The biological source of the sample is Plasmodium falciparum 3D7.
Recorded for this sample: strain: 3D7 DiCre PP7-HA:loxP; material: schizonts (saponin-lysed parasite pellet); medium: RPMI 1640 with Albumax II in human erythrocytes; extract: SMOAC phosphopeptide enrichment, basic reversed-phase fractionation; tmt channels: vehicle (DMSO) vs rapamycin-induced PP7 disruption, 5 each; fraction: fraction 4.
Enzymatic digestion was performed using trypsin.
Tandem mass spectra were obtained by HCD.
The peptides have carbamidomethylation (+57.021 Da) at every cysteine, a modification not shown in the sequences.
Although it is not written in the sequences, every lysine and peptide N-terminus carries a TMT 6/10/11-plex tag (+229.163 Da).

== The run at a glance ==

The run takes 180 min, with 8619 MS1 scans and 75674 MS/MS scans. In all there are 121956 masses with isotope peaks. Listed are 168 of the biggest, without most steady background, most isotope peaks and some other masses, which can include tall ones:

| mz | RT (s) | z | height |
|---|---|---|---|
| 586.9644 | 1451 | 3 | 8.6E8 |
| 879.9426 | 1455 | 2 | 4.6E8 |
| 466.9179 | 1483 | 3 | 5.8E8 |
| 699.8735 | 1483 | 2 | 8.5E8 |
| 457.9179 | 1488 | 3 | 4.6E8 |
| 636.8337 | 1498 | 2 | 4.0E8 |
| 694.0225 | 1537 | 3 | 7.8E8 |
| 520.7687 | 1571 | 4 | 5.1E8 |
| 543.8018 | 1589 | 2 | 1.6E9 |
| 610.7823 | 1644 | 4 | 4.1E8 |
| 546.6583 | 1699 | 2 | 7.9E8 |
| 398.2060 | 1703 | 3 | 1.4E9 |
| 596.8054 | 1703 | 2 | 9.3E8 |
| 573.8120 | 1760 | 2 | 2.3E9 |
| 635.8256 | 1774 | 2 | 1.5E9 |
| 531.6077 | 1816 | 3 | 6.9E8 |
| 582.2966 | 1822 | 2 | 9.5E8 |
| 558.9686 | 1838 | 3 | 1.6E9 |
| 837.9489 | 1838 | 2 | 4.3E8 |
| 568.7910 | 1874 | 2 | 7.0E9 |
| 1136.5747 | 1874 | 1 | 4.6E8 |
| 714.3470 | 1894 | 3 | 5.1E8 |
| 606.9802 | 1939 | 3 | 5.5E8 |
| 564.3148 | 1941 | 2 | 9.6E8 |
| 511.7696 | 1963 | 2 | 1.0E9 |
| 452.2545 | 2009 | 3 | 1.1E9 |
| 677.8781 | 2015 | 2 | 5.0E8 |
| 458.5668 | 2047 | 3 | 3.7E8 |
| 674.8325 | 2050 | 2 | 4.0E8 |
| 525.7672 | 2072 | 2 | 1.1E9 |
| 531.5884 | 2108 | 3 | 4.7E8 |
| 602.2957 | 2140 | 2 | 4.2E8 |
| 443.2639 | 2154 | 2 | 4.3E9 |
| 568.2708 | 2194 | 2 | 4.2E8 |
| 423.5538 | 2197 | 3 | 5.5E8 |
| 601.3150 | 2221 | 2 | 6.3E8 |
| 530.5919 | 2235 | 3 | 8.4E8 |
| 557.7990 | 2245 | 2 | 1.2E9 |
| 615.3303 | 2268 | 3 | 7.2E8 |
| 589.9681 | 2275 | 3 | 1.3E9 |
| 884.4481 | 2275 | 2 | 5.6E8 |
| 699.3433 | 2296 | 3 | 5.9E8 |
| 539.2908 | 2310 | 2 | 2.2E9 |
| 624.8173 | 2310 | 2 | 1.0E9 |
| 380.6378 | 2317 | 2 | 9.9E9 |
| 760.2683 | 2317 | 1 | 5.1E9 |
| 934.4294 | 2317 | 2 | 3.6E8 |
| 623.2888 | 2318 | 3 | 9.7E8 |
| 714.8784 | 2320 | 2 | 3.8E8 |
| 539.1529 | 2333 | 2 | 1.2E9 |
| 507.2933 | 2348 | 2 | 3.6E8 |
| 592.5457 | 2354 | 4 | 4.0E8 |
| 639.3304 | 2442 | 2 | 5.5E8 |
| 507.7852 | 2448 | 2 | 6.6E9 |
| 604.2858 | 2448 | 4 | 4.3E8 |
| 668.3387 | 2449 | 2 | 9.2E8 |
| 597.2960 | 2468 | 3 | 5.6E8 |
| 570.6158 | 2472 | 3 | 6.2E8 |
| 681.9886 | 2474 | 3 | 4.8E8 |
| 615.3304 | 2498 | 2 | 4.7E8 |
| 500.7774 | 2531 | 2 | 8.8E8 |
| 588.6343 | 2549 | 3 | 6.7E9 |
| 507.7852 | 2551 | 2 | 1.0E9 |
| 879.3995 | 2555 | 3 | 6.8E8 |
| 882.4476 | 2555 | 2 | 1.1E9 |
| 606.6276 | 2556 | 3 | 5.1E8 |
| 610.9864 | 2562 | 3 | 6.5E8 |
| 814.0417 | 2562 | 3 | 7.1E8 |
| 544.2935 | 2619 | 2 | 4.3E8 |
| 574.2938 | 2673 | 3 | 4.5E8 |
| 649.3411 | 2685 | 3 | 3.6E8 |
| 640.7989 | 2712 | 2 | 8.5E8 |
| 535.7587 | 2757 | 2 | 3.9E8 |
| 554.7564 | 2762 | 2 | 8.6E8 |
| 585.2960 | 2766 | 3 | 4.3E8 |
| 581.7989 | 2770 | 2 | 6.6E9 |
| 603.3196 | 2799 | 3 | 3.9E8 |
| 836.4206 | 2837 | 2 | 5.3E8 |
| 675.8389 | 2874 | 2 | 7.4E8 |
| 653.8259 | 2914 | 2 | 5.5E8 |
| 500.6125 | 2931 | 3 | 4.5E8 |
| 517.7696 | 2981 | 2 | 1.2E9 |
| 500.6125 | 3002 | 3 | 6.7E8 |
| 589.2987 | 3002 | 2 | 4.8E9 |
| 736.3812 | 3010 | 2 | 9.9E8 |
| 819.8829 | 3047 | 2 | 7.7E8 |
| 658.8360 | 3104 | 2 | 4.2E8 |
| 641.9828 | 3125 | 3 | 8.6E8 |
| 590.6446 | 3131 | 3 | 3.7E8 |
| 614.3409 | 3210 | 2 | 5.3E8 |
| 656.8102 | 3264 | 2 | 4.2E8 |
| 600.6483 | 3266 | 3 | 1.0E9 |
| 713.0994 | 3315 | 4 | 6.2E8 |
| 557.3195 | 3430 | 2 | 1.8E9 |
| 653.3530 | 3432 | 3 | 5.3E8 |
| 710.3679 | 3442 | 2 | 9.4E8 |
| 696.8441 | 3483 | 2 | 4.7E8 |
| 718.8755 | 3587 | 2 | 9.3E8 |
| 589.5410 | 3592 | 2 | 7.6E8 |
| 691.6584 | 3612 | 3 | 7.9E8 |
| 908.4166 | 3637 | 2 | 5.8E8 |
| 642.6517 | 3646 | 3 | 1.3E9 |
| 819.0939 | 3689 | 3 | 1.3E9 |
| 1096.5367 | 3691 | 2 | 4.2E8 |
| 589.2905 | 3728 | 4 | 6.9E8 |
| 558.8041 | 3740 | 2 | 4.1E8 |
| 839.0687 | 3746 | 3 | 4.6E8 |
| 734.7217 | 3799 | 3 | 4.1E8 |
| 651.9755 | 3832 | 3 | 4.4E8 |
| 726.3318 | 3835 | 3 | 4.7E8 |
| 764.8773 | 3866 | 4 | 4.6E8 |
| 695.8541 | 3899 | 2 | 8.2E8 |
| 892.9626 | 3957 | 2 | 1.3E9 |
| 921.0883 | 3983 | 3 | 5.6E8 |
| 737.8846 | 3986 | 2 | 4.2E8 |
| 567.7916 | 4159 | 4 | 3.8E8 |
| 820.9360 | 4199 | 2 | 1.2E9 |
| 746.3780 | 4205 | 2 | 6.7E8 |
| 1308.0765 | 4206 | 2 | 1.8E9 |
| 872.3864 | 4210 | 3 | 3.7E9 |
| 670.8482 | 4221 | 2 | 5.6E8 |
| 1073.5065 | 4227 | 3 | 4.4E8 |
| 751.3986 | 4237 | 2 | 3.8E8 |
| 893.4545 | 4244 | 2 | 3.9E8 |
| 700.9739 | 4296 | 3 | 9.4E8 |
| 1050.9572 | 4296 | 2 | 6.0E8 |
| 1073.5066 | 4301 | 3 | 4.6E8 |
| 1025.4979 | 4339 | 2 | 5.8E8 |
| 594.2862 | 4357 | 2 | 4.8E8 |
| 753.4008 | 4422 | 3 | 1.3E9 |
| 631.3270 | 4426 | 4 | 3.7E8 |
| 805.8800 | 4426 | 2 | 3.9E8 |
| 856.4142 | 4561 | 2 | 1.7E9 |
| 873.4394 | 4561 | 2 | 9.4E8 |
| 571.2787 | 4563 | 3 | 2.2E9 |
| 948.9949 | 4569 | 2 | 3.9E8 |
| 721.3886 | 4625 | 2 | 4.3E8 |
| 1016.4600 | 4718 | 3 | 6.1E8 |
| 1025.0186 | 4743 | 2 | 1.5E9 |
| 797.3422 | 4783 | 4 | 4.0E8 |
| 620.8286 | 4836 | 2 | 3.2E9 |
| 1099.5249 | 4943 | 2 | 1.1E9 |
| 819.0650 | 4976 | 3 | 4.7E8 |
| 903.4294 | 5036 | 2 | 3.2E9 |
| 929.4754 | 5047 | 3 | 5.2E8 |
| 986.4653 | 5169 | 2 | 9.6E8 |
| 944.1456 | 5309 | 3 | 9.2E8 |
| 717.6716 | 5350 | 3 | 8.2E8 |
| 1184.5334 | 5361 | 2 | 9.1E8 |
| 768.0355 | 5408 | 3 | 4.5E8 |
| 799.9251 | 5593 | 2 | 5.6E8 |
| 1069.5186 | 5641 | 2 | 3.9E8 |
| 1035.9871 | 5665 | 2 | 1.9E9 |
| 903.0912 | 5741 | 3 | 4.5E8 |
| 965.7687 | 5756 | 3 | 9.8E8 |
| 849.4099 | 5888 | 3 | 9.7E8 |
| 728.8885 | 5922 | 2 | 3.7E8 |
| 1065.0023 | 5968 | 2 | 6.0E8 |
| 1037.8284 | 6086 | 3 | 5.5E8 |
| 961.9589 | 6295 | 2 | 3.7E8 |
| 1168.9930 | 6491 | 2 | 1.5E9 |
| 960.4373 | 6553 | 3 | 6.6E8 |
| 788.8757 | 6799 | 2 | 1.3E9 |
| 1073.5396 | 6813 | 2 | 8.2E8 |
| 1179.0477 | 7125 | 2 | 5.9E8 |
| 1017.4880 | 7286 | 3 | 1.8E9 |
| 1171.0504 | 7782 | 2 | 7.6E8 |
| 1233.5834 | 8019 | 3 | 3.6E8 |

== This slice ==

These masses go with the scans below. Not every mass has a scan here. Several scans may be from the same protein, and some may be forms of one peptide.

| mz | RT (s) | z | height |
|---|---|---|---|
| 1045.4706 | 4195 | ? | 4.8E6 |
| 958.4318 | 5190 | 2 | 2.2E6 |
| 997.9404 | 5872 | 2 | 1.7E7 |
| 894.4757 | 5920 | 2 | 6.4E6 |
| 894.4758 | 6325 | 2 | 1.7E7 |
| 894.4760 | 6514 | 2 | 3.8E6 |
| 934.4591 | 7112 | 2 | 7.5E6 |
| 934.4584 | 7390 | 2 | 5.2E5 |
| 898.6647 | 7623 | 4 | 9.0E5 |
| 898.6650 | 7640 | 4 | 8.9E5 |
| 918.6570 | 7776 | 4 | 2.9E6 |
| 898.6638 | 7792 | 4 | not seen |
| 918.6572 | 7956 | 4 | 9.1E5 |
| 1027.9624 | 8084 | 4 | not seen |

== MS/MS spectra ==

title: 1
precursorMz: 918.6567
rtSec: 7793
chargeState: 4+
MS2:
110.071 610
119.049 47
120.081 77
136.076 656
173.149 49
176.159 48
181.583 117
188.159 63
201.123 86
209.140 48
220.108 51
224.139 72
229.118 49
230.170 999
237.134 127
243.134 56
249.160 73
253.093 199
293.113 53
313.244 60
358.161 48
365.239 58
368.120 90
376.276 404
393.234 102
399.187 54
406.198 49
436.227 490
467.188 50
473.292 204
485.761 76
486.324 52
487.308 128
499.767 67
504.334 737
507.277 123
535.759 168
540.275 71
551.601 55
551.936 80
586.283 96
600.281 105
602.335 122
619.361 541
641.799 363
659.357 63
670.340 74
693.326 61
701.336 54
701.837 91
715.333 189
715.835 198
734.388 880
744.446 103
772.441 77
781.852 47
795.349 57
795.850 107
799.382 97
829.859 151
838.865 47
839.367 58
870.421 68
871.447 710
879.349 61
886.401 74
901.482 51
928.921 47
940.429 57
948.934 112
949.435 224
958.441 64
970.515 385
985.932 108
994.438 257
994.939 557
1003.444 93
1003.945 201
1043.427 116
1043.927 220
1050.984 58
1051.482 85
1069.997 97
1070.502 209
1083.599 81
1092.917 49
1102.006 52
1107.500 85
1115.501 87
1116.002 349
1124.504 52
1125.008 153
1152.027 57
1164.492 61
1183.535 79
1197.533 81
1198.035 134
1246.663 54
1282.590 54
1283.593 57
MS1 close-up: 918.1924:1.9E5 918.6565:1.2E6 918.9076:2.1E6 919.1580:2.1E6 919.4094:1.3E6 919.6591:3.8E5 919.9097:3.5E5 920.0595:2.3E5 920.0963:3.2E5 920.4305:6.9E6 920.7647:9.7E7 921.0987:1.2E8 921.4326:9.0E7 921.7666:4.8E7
Proposed peptide: YNYERDET[Phospho]FCSLT[Phospho]DLEYIVHDDQK
ID confidence: 0.80
Other contenders: YNYERDET[Phospho]FCS[Phospho]LTDLEYIVHDDQK (0.10)
These differ only in where the modification sits.
Fragment ions for the leading candidate: [(376.28, "y1"), (504.33, "y2"), (619.36, "y3"), (734.39, "y4"), (871.45, "y5"), (436.23, "y5++"), (970.52, "y6"), (485.76, "y6++"), (1083.60, "y7"), (1246.66, "y8"), (393.23, "b1"), (507.28, "b2"), (670.34, "b3"), (799.38, "b4"), (1070.50, "b6"), (535.76, "b6++"), (600.28, "b7++"), (486.32, "y2-H2O"), (487.31, "y2-NH3"), (602.34, "y3-NH3"), (1282.59, "b8-H3PO4"), (641.80, "b8-H3PO4++"), (715.33, "b9-H3PO4++"), (795.35, "b10-H3PO4++"), (838.87, "b11-H3PO4++"), (1043.43, "b14-H3PO4++"), (1164.49, "b16-H3PO4++"), (365.24, "a1"), (201.12, "int SL"), (209.14, "int VH-CO"), (229.12, "int DL"), (237.13, "int VH"), (243.13, "int LE"), (253.09, "int HD"), (293.11, "int YE"), (358.16, "int DLE"), (368.12, "int HDD"), (406.20, "int LEY"), (467.19, "int VHDD"), (110.07, "imm(H)"), (120.08, "imm(F)"), (136.08, "imm(Y)"), (230.17, "intact tag"), (715.84, "b9-H3PO4++ isotope"), (795.85, "b10-H3PO4++ isotope"), (839.37, "b11-H3PO4++ isotope"), (1043.93, "b14-H3PO4++ isotope"), (1283.59, "b8-H3PO4 isotope")]

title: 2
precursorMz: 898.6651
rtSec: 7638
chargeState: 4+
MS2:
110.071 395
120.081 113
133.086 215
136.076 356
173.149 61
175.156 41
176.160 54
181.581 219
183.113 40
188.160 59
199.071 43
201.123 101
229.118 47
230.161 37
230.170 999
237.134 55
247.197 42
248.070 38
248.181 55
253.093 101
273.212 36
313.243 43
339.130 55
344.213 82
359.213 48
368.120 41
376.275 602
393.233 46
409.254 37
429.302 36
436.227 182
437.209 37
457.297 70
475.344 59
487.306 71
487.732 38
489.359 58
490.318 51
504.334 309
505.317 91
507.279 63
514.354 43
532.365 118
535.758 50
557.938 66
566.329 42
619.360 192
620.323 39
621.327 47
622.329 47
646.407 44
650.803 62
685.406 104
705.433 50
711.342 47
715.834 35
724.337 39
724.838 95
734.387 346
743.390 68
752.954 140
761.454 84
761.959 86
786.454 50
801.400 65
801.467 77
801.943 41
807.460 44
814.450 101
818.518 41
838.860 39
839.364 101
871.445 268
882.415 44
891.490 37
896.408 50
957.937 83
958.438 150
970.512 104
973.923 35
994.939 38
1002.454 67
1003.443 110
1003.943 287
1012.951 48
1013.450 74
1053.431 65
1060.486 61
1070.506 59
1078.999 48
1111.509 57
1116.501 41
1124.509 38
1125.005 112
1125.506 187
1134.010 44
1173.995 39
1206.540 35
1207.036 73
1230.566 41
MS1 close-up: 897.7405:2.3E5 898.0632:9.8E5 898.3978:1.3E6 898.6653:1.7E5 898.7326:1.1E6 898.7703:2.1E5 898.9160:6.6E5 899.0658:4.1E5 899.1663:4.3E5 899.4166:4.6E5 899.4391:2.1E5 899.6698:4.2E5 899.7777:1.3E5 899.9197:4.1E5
Proposed peptide: YNYERDETFCS[Phospho]LTDLEYIVHDDQK
ID confidence: 0.80
Other contenders: YNYERDETFCSLT[Phospho]DLEYIVHDDQK (0.15)
These differ only in where the modification sits.
Fragment ions for the leading candidate: [(376.28, "y1"), (504.33, "y2"), (619.36, "y3"), (734.39, "y4"), (871.45, "y5"), (436.23, "y5++"), (970.51, "y6"), (393.23, "b1"), (507.28, "b2"), (1070.51, "b6"), (535.76, "b6++"), (650.80, "b8++"), (724.34, "b9++"), (487.31, "y2-NH3"), (838.86, "b11-H3PO4++"), (1003.44, "b14-H3PO4++"), (1124.51, "b16-H3PO4++"), (368.12, "int HDD"), (110.07, "imm(H)"), (120.08, "imm(F)"), (136.08, "imm(Y)"), (230.17, "intact tag")]

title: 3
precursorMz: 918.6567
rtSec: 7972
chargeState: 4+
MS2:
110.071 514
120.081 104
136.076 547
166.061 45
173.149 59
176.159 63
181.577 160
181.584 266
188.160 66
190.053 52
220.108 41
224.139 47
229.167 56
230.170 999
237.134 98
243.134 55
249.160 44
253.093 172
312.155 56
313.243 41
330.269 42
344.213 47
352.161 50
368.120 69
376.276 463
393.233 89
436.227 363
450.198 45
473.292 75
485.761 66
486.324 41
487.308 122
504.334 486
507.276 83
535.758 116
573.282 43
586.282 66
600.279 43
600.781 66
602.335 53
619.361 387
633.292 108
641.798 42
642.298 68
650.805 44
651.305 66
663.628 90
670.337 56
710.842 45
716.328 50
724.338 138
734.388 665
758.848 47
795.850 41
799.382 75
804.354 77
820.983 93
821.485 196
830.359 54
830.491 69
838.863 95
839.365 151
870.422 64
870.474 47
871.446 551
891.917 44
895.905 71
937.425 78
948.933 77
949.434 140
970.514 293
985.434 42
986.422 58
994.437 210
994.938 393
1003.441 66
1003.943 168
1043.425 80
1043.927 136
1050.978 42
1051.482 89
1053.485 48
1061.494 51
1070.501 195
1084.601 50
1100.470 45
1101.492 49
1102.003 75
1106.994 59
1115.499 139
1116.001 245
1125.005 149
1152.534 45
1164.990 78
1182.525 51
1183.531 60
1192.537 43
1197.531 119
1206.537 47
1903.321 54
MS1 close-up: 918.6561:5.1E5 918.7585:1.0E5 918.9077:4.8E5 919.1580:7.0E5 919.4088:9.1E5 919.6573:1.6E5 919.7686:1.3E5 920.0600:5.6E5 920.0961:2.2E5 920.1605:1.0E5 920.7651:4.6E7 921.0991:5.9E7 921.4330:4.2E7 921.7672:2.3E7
Proposed peptide: YNYERDETFCS[Phospho]LT[Phospho]DLEYIVHDDQK
ID confidence: 0.45
Other contenders: YNYERDETFCS[Phospho]LTDLEY[Phospho]IVHDDQK (0.45)
These differ only in where the modification sits.
Fragment ions for the leading candidate: [(376.28, "y1"), (504.33, "y2"), (619.36, "y3"), (734.39, "y4"), (871.45, "y5"), (436.23, "y5++"), (970.51, "y6"), (485.76, "y6++"), (393.23, "b1"), (507.28, "b2"), (670.34, "b3"), (799.38, "b4"), (1070.50, "b6"), (535.76, "b6++"), (600.28, "b7++"), (650.81, "b8++"), (724.34, "b9++"), (804.35, "b10++"), (486.32, "y2-H2O"), (487.31, "y2-NH3"), (602.34, "y3-NH3"), (1053.49, "b6-NH3"), (1182.53, "b7-NH3"), (641.80, "b8-H2O++"), (838.86, "b11-H3PO4++"), (1043.43, "b14-H3PO4++"), (237.13, "int VH"), (243.13, "int LE"), (253.09, "int HD"), (352.16, "int VHD"), (368.12, "int HDD"), (110.07, "imm(H)"), (120.08, "imm(F)"), (136.08, "imm(Y)"), (230.17, "intact tag"), (651.31, "b8++ isotope"), (839.37, "b11-H3PO4++ isotope"), (1043.93, "b14-H3PO4++ isotope"), (1183.53, "b7-NH3 isotope")]

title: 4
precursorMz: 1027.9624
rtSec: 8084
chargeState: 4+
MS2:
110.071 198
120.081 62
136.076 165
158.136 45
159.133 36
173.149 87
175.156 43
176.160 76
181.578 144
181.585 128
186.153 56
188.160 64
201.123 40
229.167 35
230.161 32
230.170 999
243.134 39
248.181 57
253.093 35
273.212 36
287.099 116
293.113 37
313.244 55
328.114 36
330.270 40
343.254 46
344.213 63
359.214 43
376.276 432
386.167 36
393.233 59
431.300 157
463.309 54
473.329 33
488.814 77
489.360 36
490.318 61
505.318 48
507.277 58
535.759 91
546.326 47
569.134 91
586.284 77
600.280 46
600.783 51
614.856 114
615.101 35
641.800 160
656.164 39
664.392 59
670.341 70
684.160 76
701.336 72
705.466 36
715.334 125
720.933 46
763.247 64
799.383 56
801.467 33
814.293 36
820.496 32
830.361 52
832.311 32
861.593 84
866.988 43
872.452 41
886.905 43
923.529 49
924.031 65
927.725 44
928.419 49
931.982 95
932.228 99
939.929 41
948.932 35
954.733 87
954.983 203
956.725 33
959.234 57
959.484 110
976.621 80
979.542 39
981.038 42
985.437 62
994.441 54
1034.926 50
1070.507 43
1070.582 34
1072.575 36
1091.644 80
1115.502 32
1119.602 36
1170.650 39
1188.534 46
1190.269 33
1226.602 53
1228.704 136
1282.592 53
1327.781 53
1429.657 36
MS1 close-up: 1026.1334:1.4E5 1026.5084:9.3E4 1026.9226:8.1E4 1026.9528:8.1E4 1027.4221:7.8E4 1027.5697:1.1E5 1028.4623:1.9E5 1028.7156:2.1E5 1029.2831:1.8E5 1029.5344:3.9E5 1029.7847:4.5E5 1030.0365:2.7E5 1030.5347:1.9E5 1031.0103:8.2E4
Proposed peptide: YNYERDET[Phospho]FCS[Phospho]LT[Phospho]DLEYIVHDDQKK
ID confidence: 0.98
Fragment ions: [(376.28, "y1"), (861.59, "y3"), (431.30, "y3++"), (976.62, "y4"), (488.81, "y4++"), (1091.64, "y5"), (546.33, "y5++"), (1228.70, "y6"), (614.86, "y6++"), (1327.78, "y7"), (664.39, "y7++"), (720.93, "y8++"), (866.99, "y10++"), (923.53, "y11++"), (981.04, "y12++"), (393.23, "b1"), (507.28, "b2"), (670.34, "b3"), (799.38, "b4"), (1070.51, "b6"), (535.76, "b6++"), (600.28, "b7++"), (1282.59, "b8-H3PO4"), (641.80, "b8-H3PO4++"), (1429.66, "b9-H3PO4"), (715.33, "b9-H3PO4++"), (110.07, "imm(H)"), (120.08, "imm(F)"), (136.08, "imm(Y)"), (230.17, "intact tag"), (600.78, "b7++ isotope"), (924.03, "y11++ isotope")]

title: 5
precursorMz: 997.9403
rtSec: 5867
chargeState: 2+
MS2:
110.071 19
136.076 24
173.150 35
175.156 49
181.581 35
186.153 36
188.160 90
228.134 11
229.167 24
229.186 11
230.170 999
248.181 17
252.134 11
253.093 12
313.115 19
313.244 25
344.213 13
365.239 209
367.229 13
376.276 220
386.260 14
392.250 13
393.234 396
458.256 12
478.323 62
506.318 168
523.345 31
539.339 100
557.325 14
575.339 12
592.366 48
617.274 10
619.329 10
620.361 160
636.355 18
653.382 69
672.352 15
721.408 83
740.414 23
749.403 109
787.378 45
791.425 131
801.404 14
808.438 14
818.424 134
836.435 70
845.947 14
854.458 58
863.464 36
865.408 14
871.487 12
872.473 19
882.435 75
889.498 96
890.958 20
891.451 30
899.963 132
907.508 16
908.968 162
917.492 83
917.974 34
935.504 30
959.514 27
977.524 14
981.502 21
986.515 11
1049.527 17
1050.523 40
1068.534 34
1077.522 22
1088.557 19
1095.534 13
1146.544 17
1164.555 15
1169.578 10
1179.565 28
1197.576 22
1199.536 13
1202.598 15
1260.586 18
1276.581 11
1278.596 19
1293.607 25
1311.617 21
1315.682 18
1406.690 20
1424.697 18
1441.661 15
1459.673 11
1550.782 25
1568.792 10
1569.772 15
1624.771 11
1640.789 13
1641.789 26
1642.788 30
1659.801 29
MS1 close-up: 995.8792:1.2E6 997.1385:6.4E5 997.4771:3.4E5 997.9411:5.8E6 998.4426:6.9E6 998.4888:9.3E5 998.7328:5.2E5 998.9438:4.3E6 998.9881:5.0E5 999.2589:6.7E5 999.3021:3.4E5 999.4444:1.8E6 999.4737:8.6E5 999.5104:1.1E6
Proposed peptide: YLNES[Phospho]VCS[Phospho]NYK
ID confidence: 0.99
Fragment ions: [(376.28, "y1"), (539.34, "y2"), (653.38, "y3"), (393.23, "b1"), (506.32, "b2"), (620.36, "b3"), (749.40, "b4"), (636.36, "y3-NH3"), (882.44, "y5-H3PO4"), (981.50, "y6-H3PO4"), (818.42, "b5-H3PO4"), (917.49, "b6-H3PO4"), (1077.52, "b7-H3PO4"), (365.24, "a1"), (478.32, "a2"), (592.37, "a3"), (721.41, "a4"), (136.08, "imm(Y)"), (230.17, "intact tag")]

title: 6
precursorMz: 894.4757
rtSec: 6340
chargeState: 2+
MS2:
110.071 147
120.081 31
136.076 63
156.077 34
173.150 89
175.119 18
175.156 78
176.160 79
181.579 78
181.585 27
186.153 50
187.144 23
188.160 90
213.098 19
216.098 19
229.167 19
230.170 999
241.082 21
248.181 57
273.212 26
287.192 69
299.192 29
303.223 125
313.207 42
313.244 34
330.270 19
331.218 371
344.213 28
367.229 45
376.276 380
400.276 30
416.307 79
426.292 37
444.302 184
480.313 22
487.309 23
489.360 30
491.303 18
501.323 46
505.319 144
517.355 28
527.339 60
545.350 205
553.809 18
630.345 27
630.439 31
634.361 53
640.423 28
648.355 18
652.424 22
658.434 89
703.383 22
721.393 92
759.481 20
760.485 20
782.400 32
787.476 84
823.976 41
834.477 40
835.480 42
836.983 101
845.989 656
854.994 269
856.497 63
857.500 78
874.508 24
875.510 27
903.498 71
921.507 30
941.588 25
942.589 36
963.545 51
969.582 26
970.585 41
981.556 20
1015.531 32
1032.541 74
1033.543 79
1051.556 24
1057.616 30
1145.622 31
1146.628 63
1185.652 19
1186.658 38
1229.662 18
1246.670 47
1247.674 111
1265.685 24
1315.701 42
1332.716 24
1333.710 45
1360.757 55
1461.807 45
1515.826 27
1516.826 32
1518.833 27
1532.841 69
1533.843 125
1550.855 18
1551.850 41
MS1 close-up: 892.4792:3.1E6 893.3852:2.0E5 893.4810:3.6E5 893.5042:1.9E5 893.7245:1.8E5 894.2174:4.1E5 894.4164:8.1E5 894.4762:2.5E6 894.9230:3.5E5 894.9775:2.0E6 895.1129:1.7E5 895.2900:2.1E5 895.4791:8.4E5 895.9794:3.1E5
Proposed peptide: TITLES[Phospho]LSEEK
ID confidence: 0.99
Fragment ions: [(376.28, "y1"), (505.32, "y2"), (634.36, "y3"), (721.39, "y4"), (834.48, "y5"), (331.22, "b1"), (444.30, "b2"), (545.35, "b3"), (658.43, "b4"), (787.48, "b5"), (487.31, "y2-H2O"), (703.38, "y4-H2O"), (903.50, "y6-H3PO4"), (1032.54, "y7-H3PO4"), (1145.62, "y8-H3PO4"), (1246.67, "y9-H3PO4"), (426.29, "b2-H2O"), (527.34, "b3-H2O"), (640.42, "b4-H2O"), (856.50, "b6-H3PO4"), (969.58, "b7-H3PO4"), (1185.65, "b9-H3PO4"), (303.22, "a1"), (416.31, "a2"), (517.36, "a3"), (630.44, "a4"), (759.48, "a5"), (230.17, "intact tag"), (835.48, "y5 isotope"), (1033.54, "y7-H3PO4 isotope")]

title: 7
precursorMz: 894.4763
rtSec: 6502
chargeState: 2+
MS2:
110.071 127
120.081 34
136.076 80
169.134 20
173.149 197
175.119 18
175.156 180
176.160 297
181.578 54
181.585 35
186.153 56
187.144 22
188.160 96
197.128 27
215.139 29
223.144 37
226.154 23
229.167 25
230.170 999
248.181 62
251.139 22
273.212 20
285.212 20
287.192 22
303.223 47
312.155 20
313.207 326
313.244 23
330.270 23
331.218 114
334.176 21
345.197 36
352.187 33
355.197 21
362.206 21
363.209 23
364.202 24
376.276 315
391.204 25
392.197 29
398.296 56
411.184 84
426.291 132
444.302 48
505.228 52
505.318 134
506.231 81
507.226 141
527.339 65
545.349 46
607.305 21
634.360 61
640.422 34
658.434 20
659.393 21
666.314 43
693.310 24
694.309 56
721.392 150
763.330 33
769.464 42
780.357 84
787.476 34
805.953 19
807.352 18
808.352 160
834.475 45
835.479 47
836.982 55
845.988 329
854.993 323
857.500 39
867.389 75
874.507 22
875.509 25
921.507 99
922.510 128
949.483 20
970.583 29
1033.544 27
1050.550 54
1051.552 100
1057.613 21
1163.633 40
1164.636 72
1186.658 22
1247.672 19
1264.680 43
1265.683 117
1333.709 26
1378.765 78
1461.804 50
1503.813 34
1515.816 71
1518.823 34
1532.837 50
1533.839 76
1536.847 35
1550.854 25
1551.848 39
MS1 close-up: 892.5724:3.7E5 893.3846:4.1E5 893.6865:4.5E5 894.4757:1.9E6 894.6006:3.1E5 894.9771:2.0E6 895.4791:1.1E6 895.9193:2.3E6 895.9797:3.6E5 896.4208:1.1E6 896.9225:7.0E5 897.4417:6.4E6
The same precursor as scan 6, but 3 min later. A modification may sit on another residue here, which would move the fragments between the two sites. The peaks in common include that scan's y1, y2, y3, y4 and y5.
Proposed peptide: T[Phospho]ITLESLSEEK
ID confidence: 0.95
Fragment ions: [(376.28, "y1"), (505.32, "y2"), (634.36, "y3"), (721.39, "y4"), (834.48, "y5"), (921.51, "y6"), (1050.55, "y7"), (1163.63, "y8"), (1264.68, "y9"), (411.18, "b1"), (426.29, "b2-H3PO4"), (527.34, "b3-H3PO4"), (607.31, "b3-H2O"), (640.42, "b4-H3PO4"), (769.46, "b5-H3PO4"), (230.17, "intact tag"), (835.48, "y5 isotope")]

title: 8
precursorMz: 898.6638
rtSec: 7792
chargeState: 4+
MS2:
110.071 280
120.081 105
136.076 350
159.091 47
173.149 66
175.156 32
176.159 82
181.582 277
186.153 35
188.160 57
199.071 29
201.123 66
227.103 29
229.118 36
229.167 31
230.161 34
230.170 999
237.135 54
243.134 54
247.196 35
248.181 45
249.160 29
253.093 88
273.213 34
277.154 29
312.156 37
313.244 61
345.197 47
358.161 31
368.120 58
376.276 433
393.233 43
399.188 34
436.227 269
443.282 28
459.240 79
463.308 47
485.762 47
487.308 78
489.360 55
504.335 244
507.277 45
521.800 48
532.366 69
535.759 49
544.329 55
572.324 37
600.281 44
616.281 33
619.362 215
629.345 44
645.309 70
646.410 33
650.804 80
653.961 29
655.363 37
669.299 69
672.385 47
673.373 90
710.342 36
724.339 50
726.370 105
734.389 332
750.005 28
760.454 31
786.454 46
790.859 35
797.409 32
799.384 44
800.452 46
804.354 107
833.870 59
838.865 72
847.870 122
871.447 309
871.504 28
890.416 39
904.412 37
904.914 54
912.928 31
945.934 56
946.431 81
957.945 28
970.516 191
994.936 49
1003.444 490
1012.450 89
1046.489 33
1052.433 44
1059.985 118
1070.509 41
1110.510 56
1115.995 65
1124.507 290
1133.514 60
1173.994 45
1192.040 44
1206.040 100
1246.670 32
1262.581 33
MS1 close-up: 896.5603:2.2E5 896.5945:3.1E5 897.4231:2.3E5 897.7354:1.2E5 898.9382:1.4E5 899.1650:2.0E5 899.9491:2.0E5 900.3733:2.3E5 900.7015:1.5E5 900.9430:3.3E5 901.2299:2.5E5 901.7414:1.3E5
Against scan 4, the neutral mass is about 517.19 Da lighter. Shared peaks include scan 4's b1, b2, b4, b6, b6++, b7++ and y1.
Proposed peptide: YNYERDETFCSLT[Phospho]DLEYIVHDDQK
ID confidence: 0.75
Other contenders: YNYERDETFCS[Phospho]LTDLEYIVHDDQK (0.25)
These differ only in where the modification sits.
Fragment ions for the leading candidate: [(376.28, "y1"), (504.34, "y2"), (619.36, "y3"), (734.39, "y4"), (871.45, "y5"), (436.23, "y5++"), (970.52, "y6"), (485.76, "y6++"), (1246.67, "y8"), (459.24, "y9+++"), (393.23, "b1"), (507.28, "b2"), (799.38, "b4"), (1070.51, "b6"), (535.76, "b6++"), (600.28, "b7++"), (650.80, "b8++"), (724.34, "b9++"), (804.35, "b10++"), (847.87, "b11++"), (904.41, "b12++"), (1052.43, "b14++"), (487.31, "y2-NH3"), (838.87, "b11-H2O++"), (945.93, "b13-H3PO4++"), (1003.44, "b14-H3PO4++"), (1059.99, "b15-H3PO4++"), (1124.51, "b16-H3PO4++"), (1206.04, "b17-H3PO4++"), (1262.58, "b18-H3PO4++"), (201.12, "int SL"), (229.12, "int DL"), (237.14, "int VH"), (243.13, "int LE"), (249.16, "int YI-CO"), (253.09, "int HD"), (277.15, "int YI"), (358.16, "int DLE"), (368.12, "int HDD"), (110.07, "imm(H)"), (120.08, "imm(F)"), (136.08, "imm(Y)"), (230.17, "intact tag"), (904.91, "b12++ isotope"), (946.43, "b13-H3PO4++ isotope")]

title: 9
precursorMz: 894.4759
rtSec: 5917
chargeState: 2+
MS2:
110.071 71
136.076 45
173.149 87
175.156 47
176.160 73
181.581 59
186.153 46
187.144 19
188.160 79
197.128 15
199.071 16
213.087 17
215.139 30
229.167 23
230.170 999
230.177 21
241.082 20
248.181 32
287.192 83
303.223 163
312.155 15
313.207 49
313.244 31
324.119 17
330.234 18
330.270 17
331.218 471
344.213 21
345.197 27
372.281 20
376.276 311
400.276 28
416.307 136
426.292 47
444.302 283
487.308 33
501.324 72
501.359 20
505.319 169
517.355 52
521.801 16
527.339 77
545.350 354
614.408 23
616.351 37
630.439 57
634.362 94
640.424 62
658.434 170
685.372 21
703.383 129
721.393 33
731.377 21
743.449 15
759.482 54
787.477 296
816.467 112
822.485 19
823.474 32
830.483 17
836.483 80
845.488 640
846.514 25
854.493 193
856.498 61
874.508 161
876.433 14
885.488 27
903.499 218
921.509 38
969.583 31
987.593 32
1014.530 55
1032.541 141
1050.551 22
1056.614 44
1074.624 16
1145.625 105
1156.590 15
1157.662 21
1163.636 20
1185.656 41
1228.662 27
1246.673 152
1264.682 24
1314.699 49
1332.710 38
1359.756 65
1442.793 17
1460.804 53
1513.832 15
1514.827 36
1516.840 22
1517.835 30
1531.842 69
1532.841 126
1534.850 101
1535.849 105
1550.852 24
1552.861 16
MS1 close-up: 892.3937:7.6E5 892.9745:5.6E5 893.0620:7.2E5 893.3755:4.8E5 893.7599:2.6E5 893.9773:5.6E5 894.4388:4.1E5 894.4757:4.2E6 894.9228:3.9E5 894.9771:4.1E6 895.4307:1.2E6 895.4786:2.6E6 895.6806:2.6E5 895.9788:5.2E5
Same precursor as scan 6, but 7 min earlier. A modification may sit on another residue here, which would move the fragments between the two sites. Shared peaks include that scan's b1, b2, b3, b4, b5, y1, y2 and y3.
Proposed peptide: TITLESLS[Phospho]EEK
ID confidence: 0.99
Fragment ions: [(376.28, "y1"), (505.32, "y2"), (634.36, "y3"), (331.22, "b1"), (444.30, "b2"), (545.35, "b3"), (658.43, "b4"), (787.48, "b5"), (874.51, "b6"), (987.59, "b7"), (487.31, "y2-H2O"), (616.35, "y3-H2O"), (703.38, "y4-H3PO4"), (816.47, "y5-H3PO4"), (903.50, "y6-H3PO4"), (1032.54, "y7-H3PO4"), (1145.63, "y8-H3PO4"), (1246.67, "y9-H3PO4"), (1359.76, "y10-H3PO4"), (426.29, "b2-H2O"), (527.34, "b3-H2O"), (640.42, "b4-H2O"), (856.50, "b6-H2O"), (969.58, "b7-H2O"), (1056.61, "b8-H3PO4"), (1185.66, "b9-H3PO4"), (1314.70, "b10-H3PO4"), (303.22, "a1"), (416.31, "a2"), (517.36, "a3"), (630.44, "a4"), (759.48, "a5"), (846.51, "a6"), (845.49, "p-H3PO4++"), (187.14, "int IT-CO"), (197.13, "int IT-H2O"), (215.14, "int IT"), (230.17, "intact tag")]

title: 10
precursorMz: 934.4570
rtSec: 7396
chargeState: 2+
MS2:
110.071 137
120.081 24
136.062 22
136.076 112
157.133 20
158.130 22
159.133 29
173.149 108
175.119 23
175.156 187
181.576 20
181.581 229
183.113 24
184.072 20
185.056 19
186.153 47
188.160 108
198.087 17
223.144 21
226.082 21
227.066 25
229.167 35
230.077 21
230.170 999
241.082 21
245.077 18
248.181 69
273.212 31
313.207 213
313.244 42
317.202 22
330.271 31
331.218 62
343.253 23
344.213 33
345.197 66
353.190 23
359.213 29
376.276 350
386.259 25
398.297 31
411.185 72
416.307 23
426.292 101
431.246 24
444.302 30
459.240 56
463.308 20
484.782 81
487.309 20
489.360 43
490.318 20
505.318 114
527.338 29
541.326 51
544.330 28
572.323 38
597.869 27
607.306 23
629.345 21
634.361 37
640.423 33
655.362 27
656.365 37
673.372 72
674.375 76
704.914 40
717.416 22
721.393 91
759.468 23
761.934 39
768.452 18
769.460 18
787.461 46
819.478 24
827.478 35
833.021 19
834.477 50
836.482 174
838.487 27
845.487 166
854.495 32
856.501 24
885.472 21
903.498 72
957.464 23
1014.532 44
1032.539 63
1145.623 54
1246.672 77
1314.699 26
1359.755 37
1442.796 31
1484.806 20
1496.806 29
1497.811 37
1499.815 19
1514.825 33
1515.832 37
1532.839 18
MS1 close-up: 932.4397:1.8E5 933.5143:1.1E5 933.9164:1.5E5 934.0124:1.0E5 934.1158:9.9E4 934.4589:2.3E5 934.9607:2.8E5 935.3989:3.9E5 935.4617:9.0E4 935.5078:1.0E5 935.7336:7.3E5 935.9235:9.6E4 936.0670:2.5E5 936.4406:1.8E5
Compared with scan 7, the neutral mass is about 79.96 Da heavier. The peaks in common include that scan's b1, y1, y2, y3, y4 and y5.
Proposed peptide: T[Phospho]ITLES[Phospho]LSEEK
ID confidence: 0.98
Fragment ions: [(376.28, "y1"), (505.32, "y2"), (634.36, "y3"), (721.39, "y4"), (834.48, "y5"), (411.19, "b1"), (487.31, "y2-H2O"), (903.50, "y6-H3PO4"), (1032.54, "y7-H3PO4"), (1145.62, "y8-H3PO4"), (1246.67, "y9-H3PO4"), (1359.76, "y10-H3PO4"), (426.29, "b2-H3PO4"), (527.34, "b3-H3PO4"), (607.31, "b3-H2O"), (640.42, "b4-H3PO4"), (769.46, "b5-H3PO4"), (885.47, "p-H3PO4++"), (230.17, "intact tag")]

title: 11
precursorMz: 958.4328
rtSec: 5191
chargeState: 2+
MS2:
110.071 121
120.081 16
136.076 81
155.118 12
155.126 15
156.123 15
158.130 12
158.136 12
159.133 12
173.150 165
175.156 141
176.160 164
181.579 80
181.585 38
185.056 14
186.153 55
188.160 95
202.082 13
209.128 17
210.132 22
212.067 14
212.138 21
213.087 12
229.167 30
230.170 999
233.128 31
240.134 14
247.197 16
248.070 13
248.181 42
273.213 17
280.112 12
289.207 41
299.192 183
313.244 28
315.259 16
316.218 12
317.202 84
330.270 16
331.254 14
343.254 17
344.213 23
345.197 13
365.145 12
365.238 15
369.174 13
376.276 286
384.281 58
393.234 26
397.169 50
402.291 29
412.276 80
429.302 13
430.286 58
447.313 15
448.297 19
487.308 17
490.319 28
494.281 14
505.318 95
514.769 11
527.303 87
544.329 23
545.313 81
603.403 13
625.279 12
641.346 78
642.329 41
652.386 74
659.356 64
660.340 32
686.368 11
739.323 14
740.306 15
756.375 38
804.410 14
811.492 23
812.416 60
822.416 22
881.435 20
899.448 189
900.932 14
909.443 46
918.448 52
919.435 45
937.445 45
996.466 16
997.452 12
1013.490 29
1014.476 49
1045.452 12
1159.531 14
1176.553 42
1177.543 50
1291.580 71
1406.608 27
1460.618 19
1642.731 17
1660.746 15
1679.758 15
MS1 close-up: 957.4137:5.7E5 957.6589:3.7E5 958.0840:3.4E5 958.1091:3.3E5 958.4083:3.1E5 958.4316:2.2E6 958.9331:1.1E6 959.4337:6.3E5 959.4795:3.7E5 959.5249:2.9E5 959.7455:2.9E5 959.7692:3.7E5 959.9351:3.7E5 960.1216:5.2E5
Proposed peptide: S[Phospho]LN[Deamidated]DYNSCFEK
ID confidence: 0.90
Fragment ions: [(376.28, "y1"), (505.32, "y2"), (652.39, "y3"), (812.42, "y4"), (899.45, "y5"), (1013.49, "y6"), (1176.55, "y7"), (1291.58, "y8"), (1406.61, "y9"), (397.17, "b1"), (625.28, "b3"), (740.31, "b4"), (487.31, "y2-H2O"), (881.44, "y5-H2O"), (996.47, "y6-NH3"), (1159.53, "y7-NH3"), (412.28, "b2-H3PO4"), (527.30, "b3-H3PO4"), (642.33, "b4-H3PO4"), (919.44, "b6-H3PO4"), (369.17, "a1"), (909.44, "p-H3PO4++"), (365.15, "int YNS"), (120.08, "imm(F)"), (136.08, "imm(Y)"), (230.17, "intact tag")]

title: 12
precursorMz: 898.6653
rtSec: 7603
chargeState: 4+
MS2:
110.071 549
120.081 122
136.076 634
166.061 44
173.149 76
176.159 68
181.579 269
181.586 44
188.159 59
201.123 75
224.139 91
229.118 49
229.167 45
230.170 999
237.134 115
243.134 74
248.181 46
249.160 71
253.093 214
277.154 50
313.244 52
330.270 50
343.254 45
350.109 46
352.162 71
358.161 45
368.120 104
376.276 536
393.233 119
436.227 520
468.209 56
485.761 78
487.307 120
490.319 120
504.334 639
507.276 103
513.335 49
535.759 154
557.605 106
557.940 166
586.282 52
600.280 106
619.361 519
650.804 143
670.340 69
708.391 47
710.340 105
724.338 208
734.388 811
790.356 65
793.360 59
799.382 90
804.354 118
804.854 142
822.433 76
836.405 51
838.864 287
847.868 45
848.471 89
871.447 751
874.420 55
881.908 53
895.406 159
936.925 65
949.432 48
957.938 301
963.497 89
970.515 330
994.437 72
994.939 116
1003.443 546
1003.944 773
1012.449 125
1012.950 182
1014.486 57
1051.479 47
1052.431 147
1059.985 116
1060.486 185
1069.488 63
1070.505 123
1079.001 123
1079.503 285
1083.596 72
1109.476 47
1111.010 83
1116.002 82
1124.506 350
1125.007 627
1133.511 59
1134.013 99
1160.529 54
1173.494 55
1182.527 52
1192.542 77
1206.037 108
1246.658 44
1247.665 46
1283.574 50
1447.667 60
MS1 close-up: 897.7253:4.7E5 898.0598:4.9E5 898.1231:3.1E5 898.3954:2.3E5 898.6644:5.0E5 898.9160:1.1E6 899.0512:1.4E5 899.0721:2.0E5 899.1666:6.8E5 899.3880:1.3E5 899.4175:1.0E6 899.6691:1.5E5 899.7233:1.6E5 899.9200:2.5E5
Against scan 4, the neutral mass is about 517.19 Da lighter. Recurring here: that scan's b1, b2, b3, b4, b6, b6++, b7++ and y1.
Proposed peptide: YNYERDETFCS[Phospho]LTDLEYIVHDDQK
ID confidence: 0.95
Fragment ions: [(376.28, "y1"), (504.33, "y2"), (619.36, "y3"), (734.39, "y4"), (871.45, "y5"), (436.23, "y5++"), (970.52, "y6"), (485.76, "y6++"), (1083.60, "y7"), (1246.66, "y8"), (393.23, "b1"), (507.28, "b2"), (670.34, "b3"), (799.38, "b4"), (1070.51, "b6"), (535.76, "b6++"), (600.28, "b7++"), (650.80, "b8++"), (1447.67, "b9"), (724.34, "b9++"), (804.35, "b10++"), (1052.43, "b14++"), (1173.49, "b16++"), (487.31, "y2-NH3"), (1182.53, "b7-NH3"), (1283.57, "b8-NH3"), (838.86, "b11-H3PO4++"), (895.41, "b12-H3PO4++"), (1003.44, "b14-H3PO4++"), (1059.99, "b15-H3PO4++"), (1124.51, "b16-H3PO4++"), (1206.04, "b17-H3PO4++"), (201.12, "int DL-CO"), (229.12, "int DL"), (237.13, "int VH"), (243.13, "int LE"), (249.16, "int YI-CO"), (253.09, "int HD"), (277.15, "int YI"), (352.16, "int VHD"), (358.16, "int DLE"), (368.12, "int HDD"), (110.07, "imm(H)"), (120.08, "imm(F)"), (136.08, "imm(Y)"), (230.17, "intact tag"), (804.85, "b10++ isotope"), (1003.94, "b14-H3PO4++ isotope"), (1060.49, "b15-H3PO4++ isotope"), (1125.01, "b16-H3PO4++ isotope"), (1247.67, "y8 isotope")]

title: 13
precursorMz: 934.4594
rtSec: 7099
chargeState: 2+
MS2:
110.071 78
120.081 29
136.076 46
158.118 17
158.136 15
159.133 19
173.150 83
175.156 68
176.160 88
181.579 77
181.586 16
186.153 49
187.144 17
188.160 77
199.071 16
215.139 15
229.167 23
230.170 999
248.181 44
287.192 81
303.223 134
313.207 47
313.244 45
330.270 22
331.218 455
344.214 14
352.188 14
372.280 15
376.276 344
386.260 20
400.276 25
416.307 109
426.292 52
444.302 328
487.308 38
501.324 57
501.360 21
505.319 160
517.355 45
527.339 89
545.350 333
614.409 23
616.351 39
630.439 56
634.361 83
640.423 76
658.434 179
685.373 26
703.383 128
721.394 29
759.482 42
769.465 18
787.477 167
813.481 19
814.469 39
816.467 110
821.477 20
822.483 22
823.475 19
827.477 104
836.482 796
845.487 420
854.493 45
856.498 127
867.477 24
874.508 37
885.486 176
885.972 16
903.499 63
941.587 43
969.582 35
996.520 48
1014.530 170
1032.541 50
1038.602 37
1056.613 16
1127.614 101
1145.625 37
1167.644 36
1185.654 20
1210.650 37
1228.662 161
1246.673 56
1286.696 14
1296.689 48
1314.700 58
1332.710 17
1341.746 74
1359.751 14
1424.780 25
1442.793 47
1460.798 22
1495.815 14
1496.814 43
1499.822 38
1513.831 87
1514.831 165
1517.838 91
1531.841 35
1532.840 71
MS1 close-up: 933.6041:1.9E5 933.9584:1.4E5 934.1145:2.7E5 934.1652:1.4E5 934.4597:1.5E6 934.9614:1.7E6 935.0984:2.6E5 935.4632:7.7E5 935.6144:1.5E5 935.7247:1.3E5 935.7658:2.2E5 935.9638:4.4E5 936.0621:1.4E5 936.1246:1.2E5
Same precursor as scan 10, but 5 min earlier. A modification may sit on another residue here, which would move the fragments between the two sites. Shared peaks include that scan's y1, y2 and y3.
Proposed peptide: TITLES[Phospho]LS[Phospho]EEK
ID confidence: 0.90
Other contenders: TIT[Phospho]LESLS[Phospho]EEK (0.05)
These differ only in where the modification sits.
Fragment ions for the leading candidate: [(376.28, "y1"), (505.32, "y2"), (634.36, "y3"), (331.22, "b1"), (444.30, "b2"), (545.35, "b3"), (658.43, "b4"), (787.48, "b5"), (487.31, "y2-H2O"), (616.35, "y3-H2O"), (703.38, "y4-H3PO4"), (816.47, "y5-H3PO4"), (426.29, "b2-H2O"), (527.34, "b3-H2O"), (640.42, "b4-H2O"), (769.47, "b5-H2O"), (856.50, "b6-H3PO4"), (969.58, "b7-H3PO4"), (303.22, "a1"), (416.31, "a2"), (517.36, "a3"), (630.44, "a4"), (759.48, "a5"), (230.17, "intact tag")]

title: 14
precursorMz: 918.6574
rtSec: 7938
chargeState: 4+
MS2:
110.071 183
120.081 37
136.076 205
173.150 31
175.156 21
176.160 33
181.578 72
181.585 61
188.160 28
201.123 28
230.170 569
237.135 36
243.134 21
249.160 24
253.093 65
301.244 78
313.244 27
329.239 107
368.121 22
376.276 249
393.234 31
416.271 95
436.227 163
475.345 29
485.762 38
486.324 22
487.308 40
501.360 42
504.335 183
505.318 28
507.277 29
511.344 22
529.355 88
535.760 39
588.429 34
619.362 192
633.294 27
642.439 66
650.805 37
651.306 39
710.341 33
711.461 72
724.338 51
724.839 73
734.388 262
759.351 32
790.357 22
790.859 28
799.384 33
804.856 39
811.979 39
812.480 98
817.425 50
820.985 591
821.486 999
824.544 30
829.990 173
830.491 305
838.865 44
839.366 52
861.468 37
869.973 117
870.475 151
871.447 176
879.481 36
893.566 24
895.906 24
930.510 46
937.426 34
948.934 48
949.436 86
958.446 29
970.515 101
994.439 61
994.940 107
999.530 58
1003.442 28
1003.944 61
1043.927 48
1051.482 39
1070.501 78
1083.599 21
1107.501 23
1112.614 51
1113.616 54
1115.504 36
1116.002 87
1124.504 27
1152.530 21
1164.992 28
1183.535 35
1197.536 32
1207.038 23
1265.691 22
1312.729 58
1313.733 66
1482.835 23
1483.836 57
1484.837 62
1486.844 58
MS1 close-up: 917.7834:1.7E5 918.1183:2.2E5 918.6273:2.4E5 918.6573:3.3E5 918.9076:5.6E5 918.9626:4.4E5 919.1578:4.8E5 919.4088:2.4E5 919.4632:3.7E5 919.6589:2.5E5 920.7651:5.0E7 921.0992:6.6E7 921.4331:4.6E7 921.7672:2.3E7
Relative to scan 12, this peptide measures about 79.97 Da heavier. Shared peaks include that scan's y2, y3, y4, y5, y5++, y6, y6++ and y7.
Proposed peptide: YNYERDETFCS[Phospho]LTDLEY[Phospho]IVHDDQK
ID confidence: 0.85
Other contenders: YNYERDETFCS[Phospho]LT[Phospho]DLEYIVHDDQK (0.05)
These differ only in where the modification sits.
Fragment ions for the leading candidate: [(376.28, "y1"), (504.34, "y2"), (619.36, "y3"), (734.39, "y4"), (871.45, "y5"), (436.23, "y5++"), (970.52, "y6"), (485.76, "y6++"), (1083.60, "y7"), (393.23, "b1"), (507.28, "b2"), (799.38, "b4"), (535.76, "b6++"), (650.81, "b8++"), (724.34, "b9++"), (486.32, "y2-H2O"), (487.31, "y2-NH3"), (838.87, "b11-H3PO4++"), (1003.44, "b14-H3PO4++"), (1043.93, "b14-NH3++"), (1124.50, "b16-H3PO4++"), (1164.99, "b16-NH3++"), (368.12, "int HDD"), (110.07, "imm(H)"), (120.08, "imm(F)"), (136.08, "imm(Y)"), (230.17, "intact tag"), (651.31, "b8++ isotope"), (724.84, "b9++ isotope"), (839.37, "b11-H3PO4++ isotope"), (1003.94, "b14-H3PO4++ isotope")]

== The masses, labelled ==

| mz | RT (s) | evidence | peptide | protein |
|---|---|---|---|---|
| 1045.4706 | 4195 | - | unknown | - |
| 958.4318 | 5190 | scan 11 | S[Phospho]LN[Deamidated]DYNSCFEK | Uncharacterized protein (Q8I5N3) |
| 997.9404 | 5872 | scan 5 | YLNES[Phospho]VCS[Phospho]NYK | Uncharacterized protein (Q8I5N3) |
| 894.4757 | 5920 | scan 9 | TITLESLS[Phospho]EEK | Uncharacterized protein (Q8I5N3) |
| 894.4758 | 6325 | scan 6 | TITLES[Phospho]LSEEK | Uncharacterized protein (Q8I5N3) |
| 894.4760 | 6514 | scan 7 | T[Phospho]ITLESLSEEK | Uncharacterized protein (Q8I5N3) |
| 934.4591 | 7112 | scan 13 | TITLES[Phospho]LS[Phospho]EEK (site uncertain) | Uncharacterized protein (Q8I5N3) |
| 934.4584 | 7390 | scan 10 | T[Phospho]ITLES[Phospho]LSEEK | Uncharacterized protein (Q8I5N3) |
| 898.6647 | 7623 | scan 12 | YNYERDETFCS[Phospho]LTDLEYIVHDDQK | Uncharacterized protein (Q8I5N3) |
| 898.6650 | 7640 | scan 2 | YNYERDETFCS[Phospho]LTDLEYIVHDDQK (site uncertain) | Uncharacterized protein (Q8I5N3) |
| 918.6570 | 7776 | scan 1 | YNYERDET[Phospho]FCSLT[Phospho]DLEYIVHDDQK (site uncertain) | Uncharacterized protein (Q8I5N3) |
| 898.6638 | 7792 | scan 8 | YNYERDETFCSLT[Phospho]DLEYIVHDDQK (site uncertain) | Uncharacterized protein (Q8I5N3) |
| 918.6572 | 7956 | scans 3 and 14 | YNYERDETFCS[Phospho]LTDLEY[Phospho]IVHDDQK (site uncertain) | Uncharacterized protein (Q8I5N3) |
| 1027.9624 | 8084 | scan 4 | YNYERDET[Phospho]FCS[Phospho]LT[Phospho]DLEYIVHDDQKK | Uncharacterized protein (Q8I5N3) |

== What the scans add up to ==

- Scans 1, 2, 3, 4, 5, 6, 7, 8, 9, 10, 11, 12, 13 and 14: 5 peptides of Uncharacterized protein (PF3D7_1217500, Q8I5N3). These scans cover residues 2-12, 99-123, 134-144 and 170-180 of its 214 residues.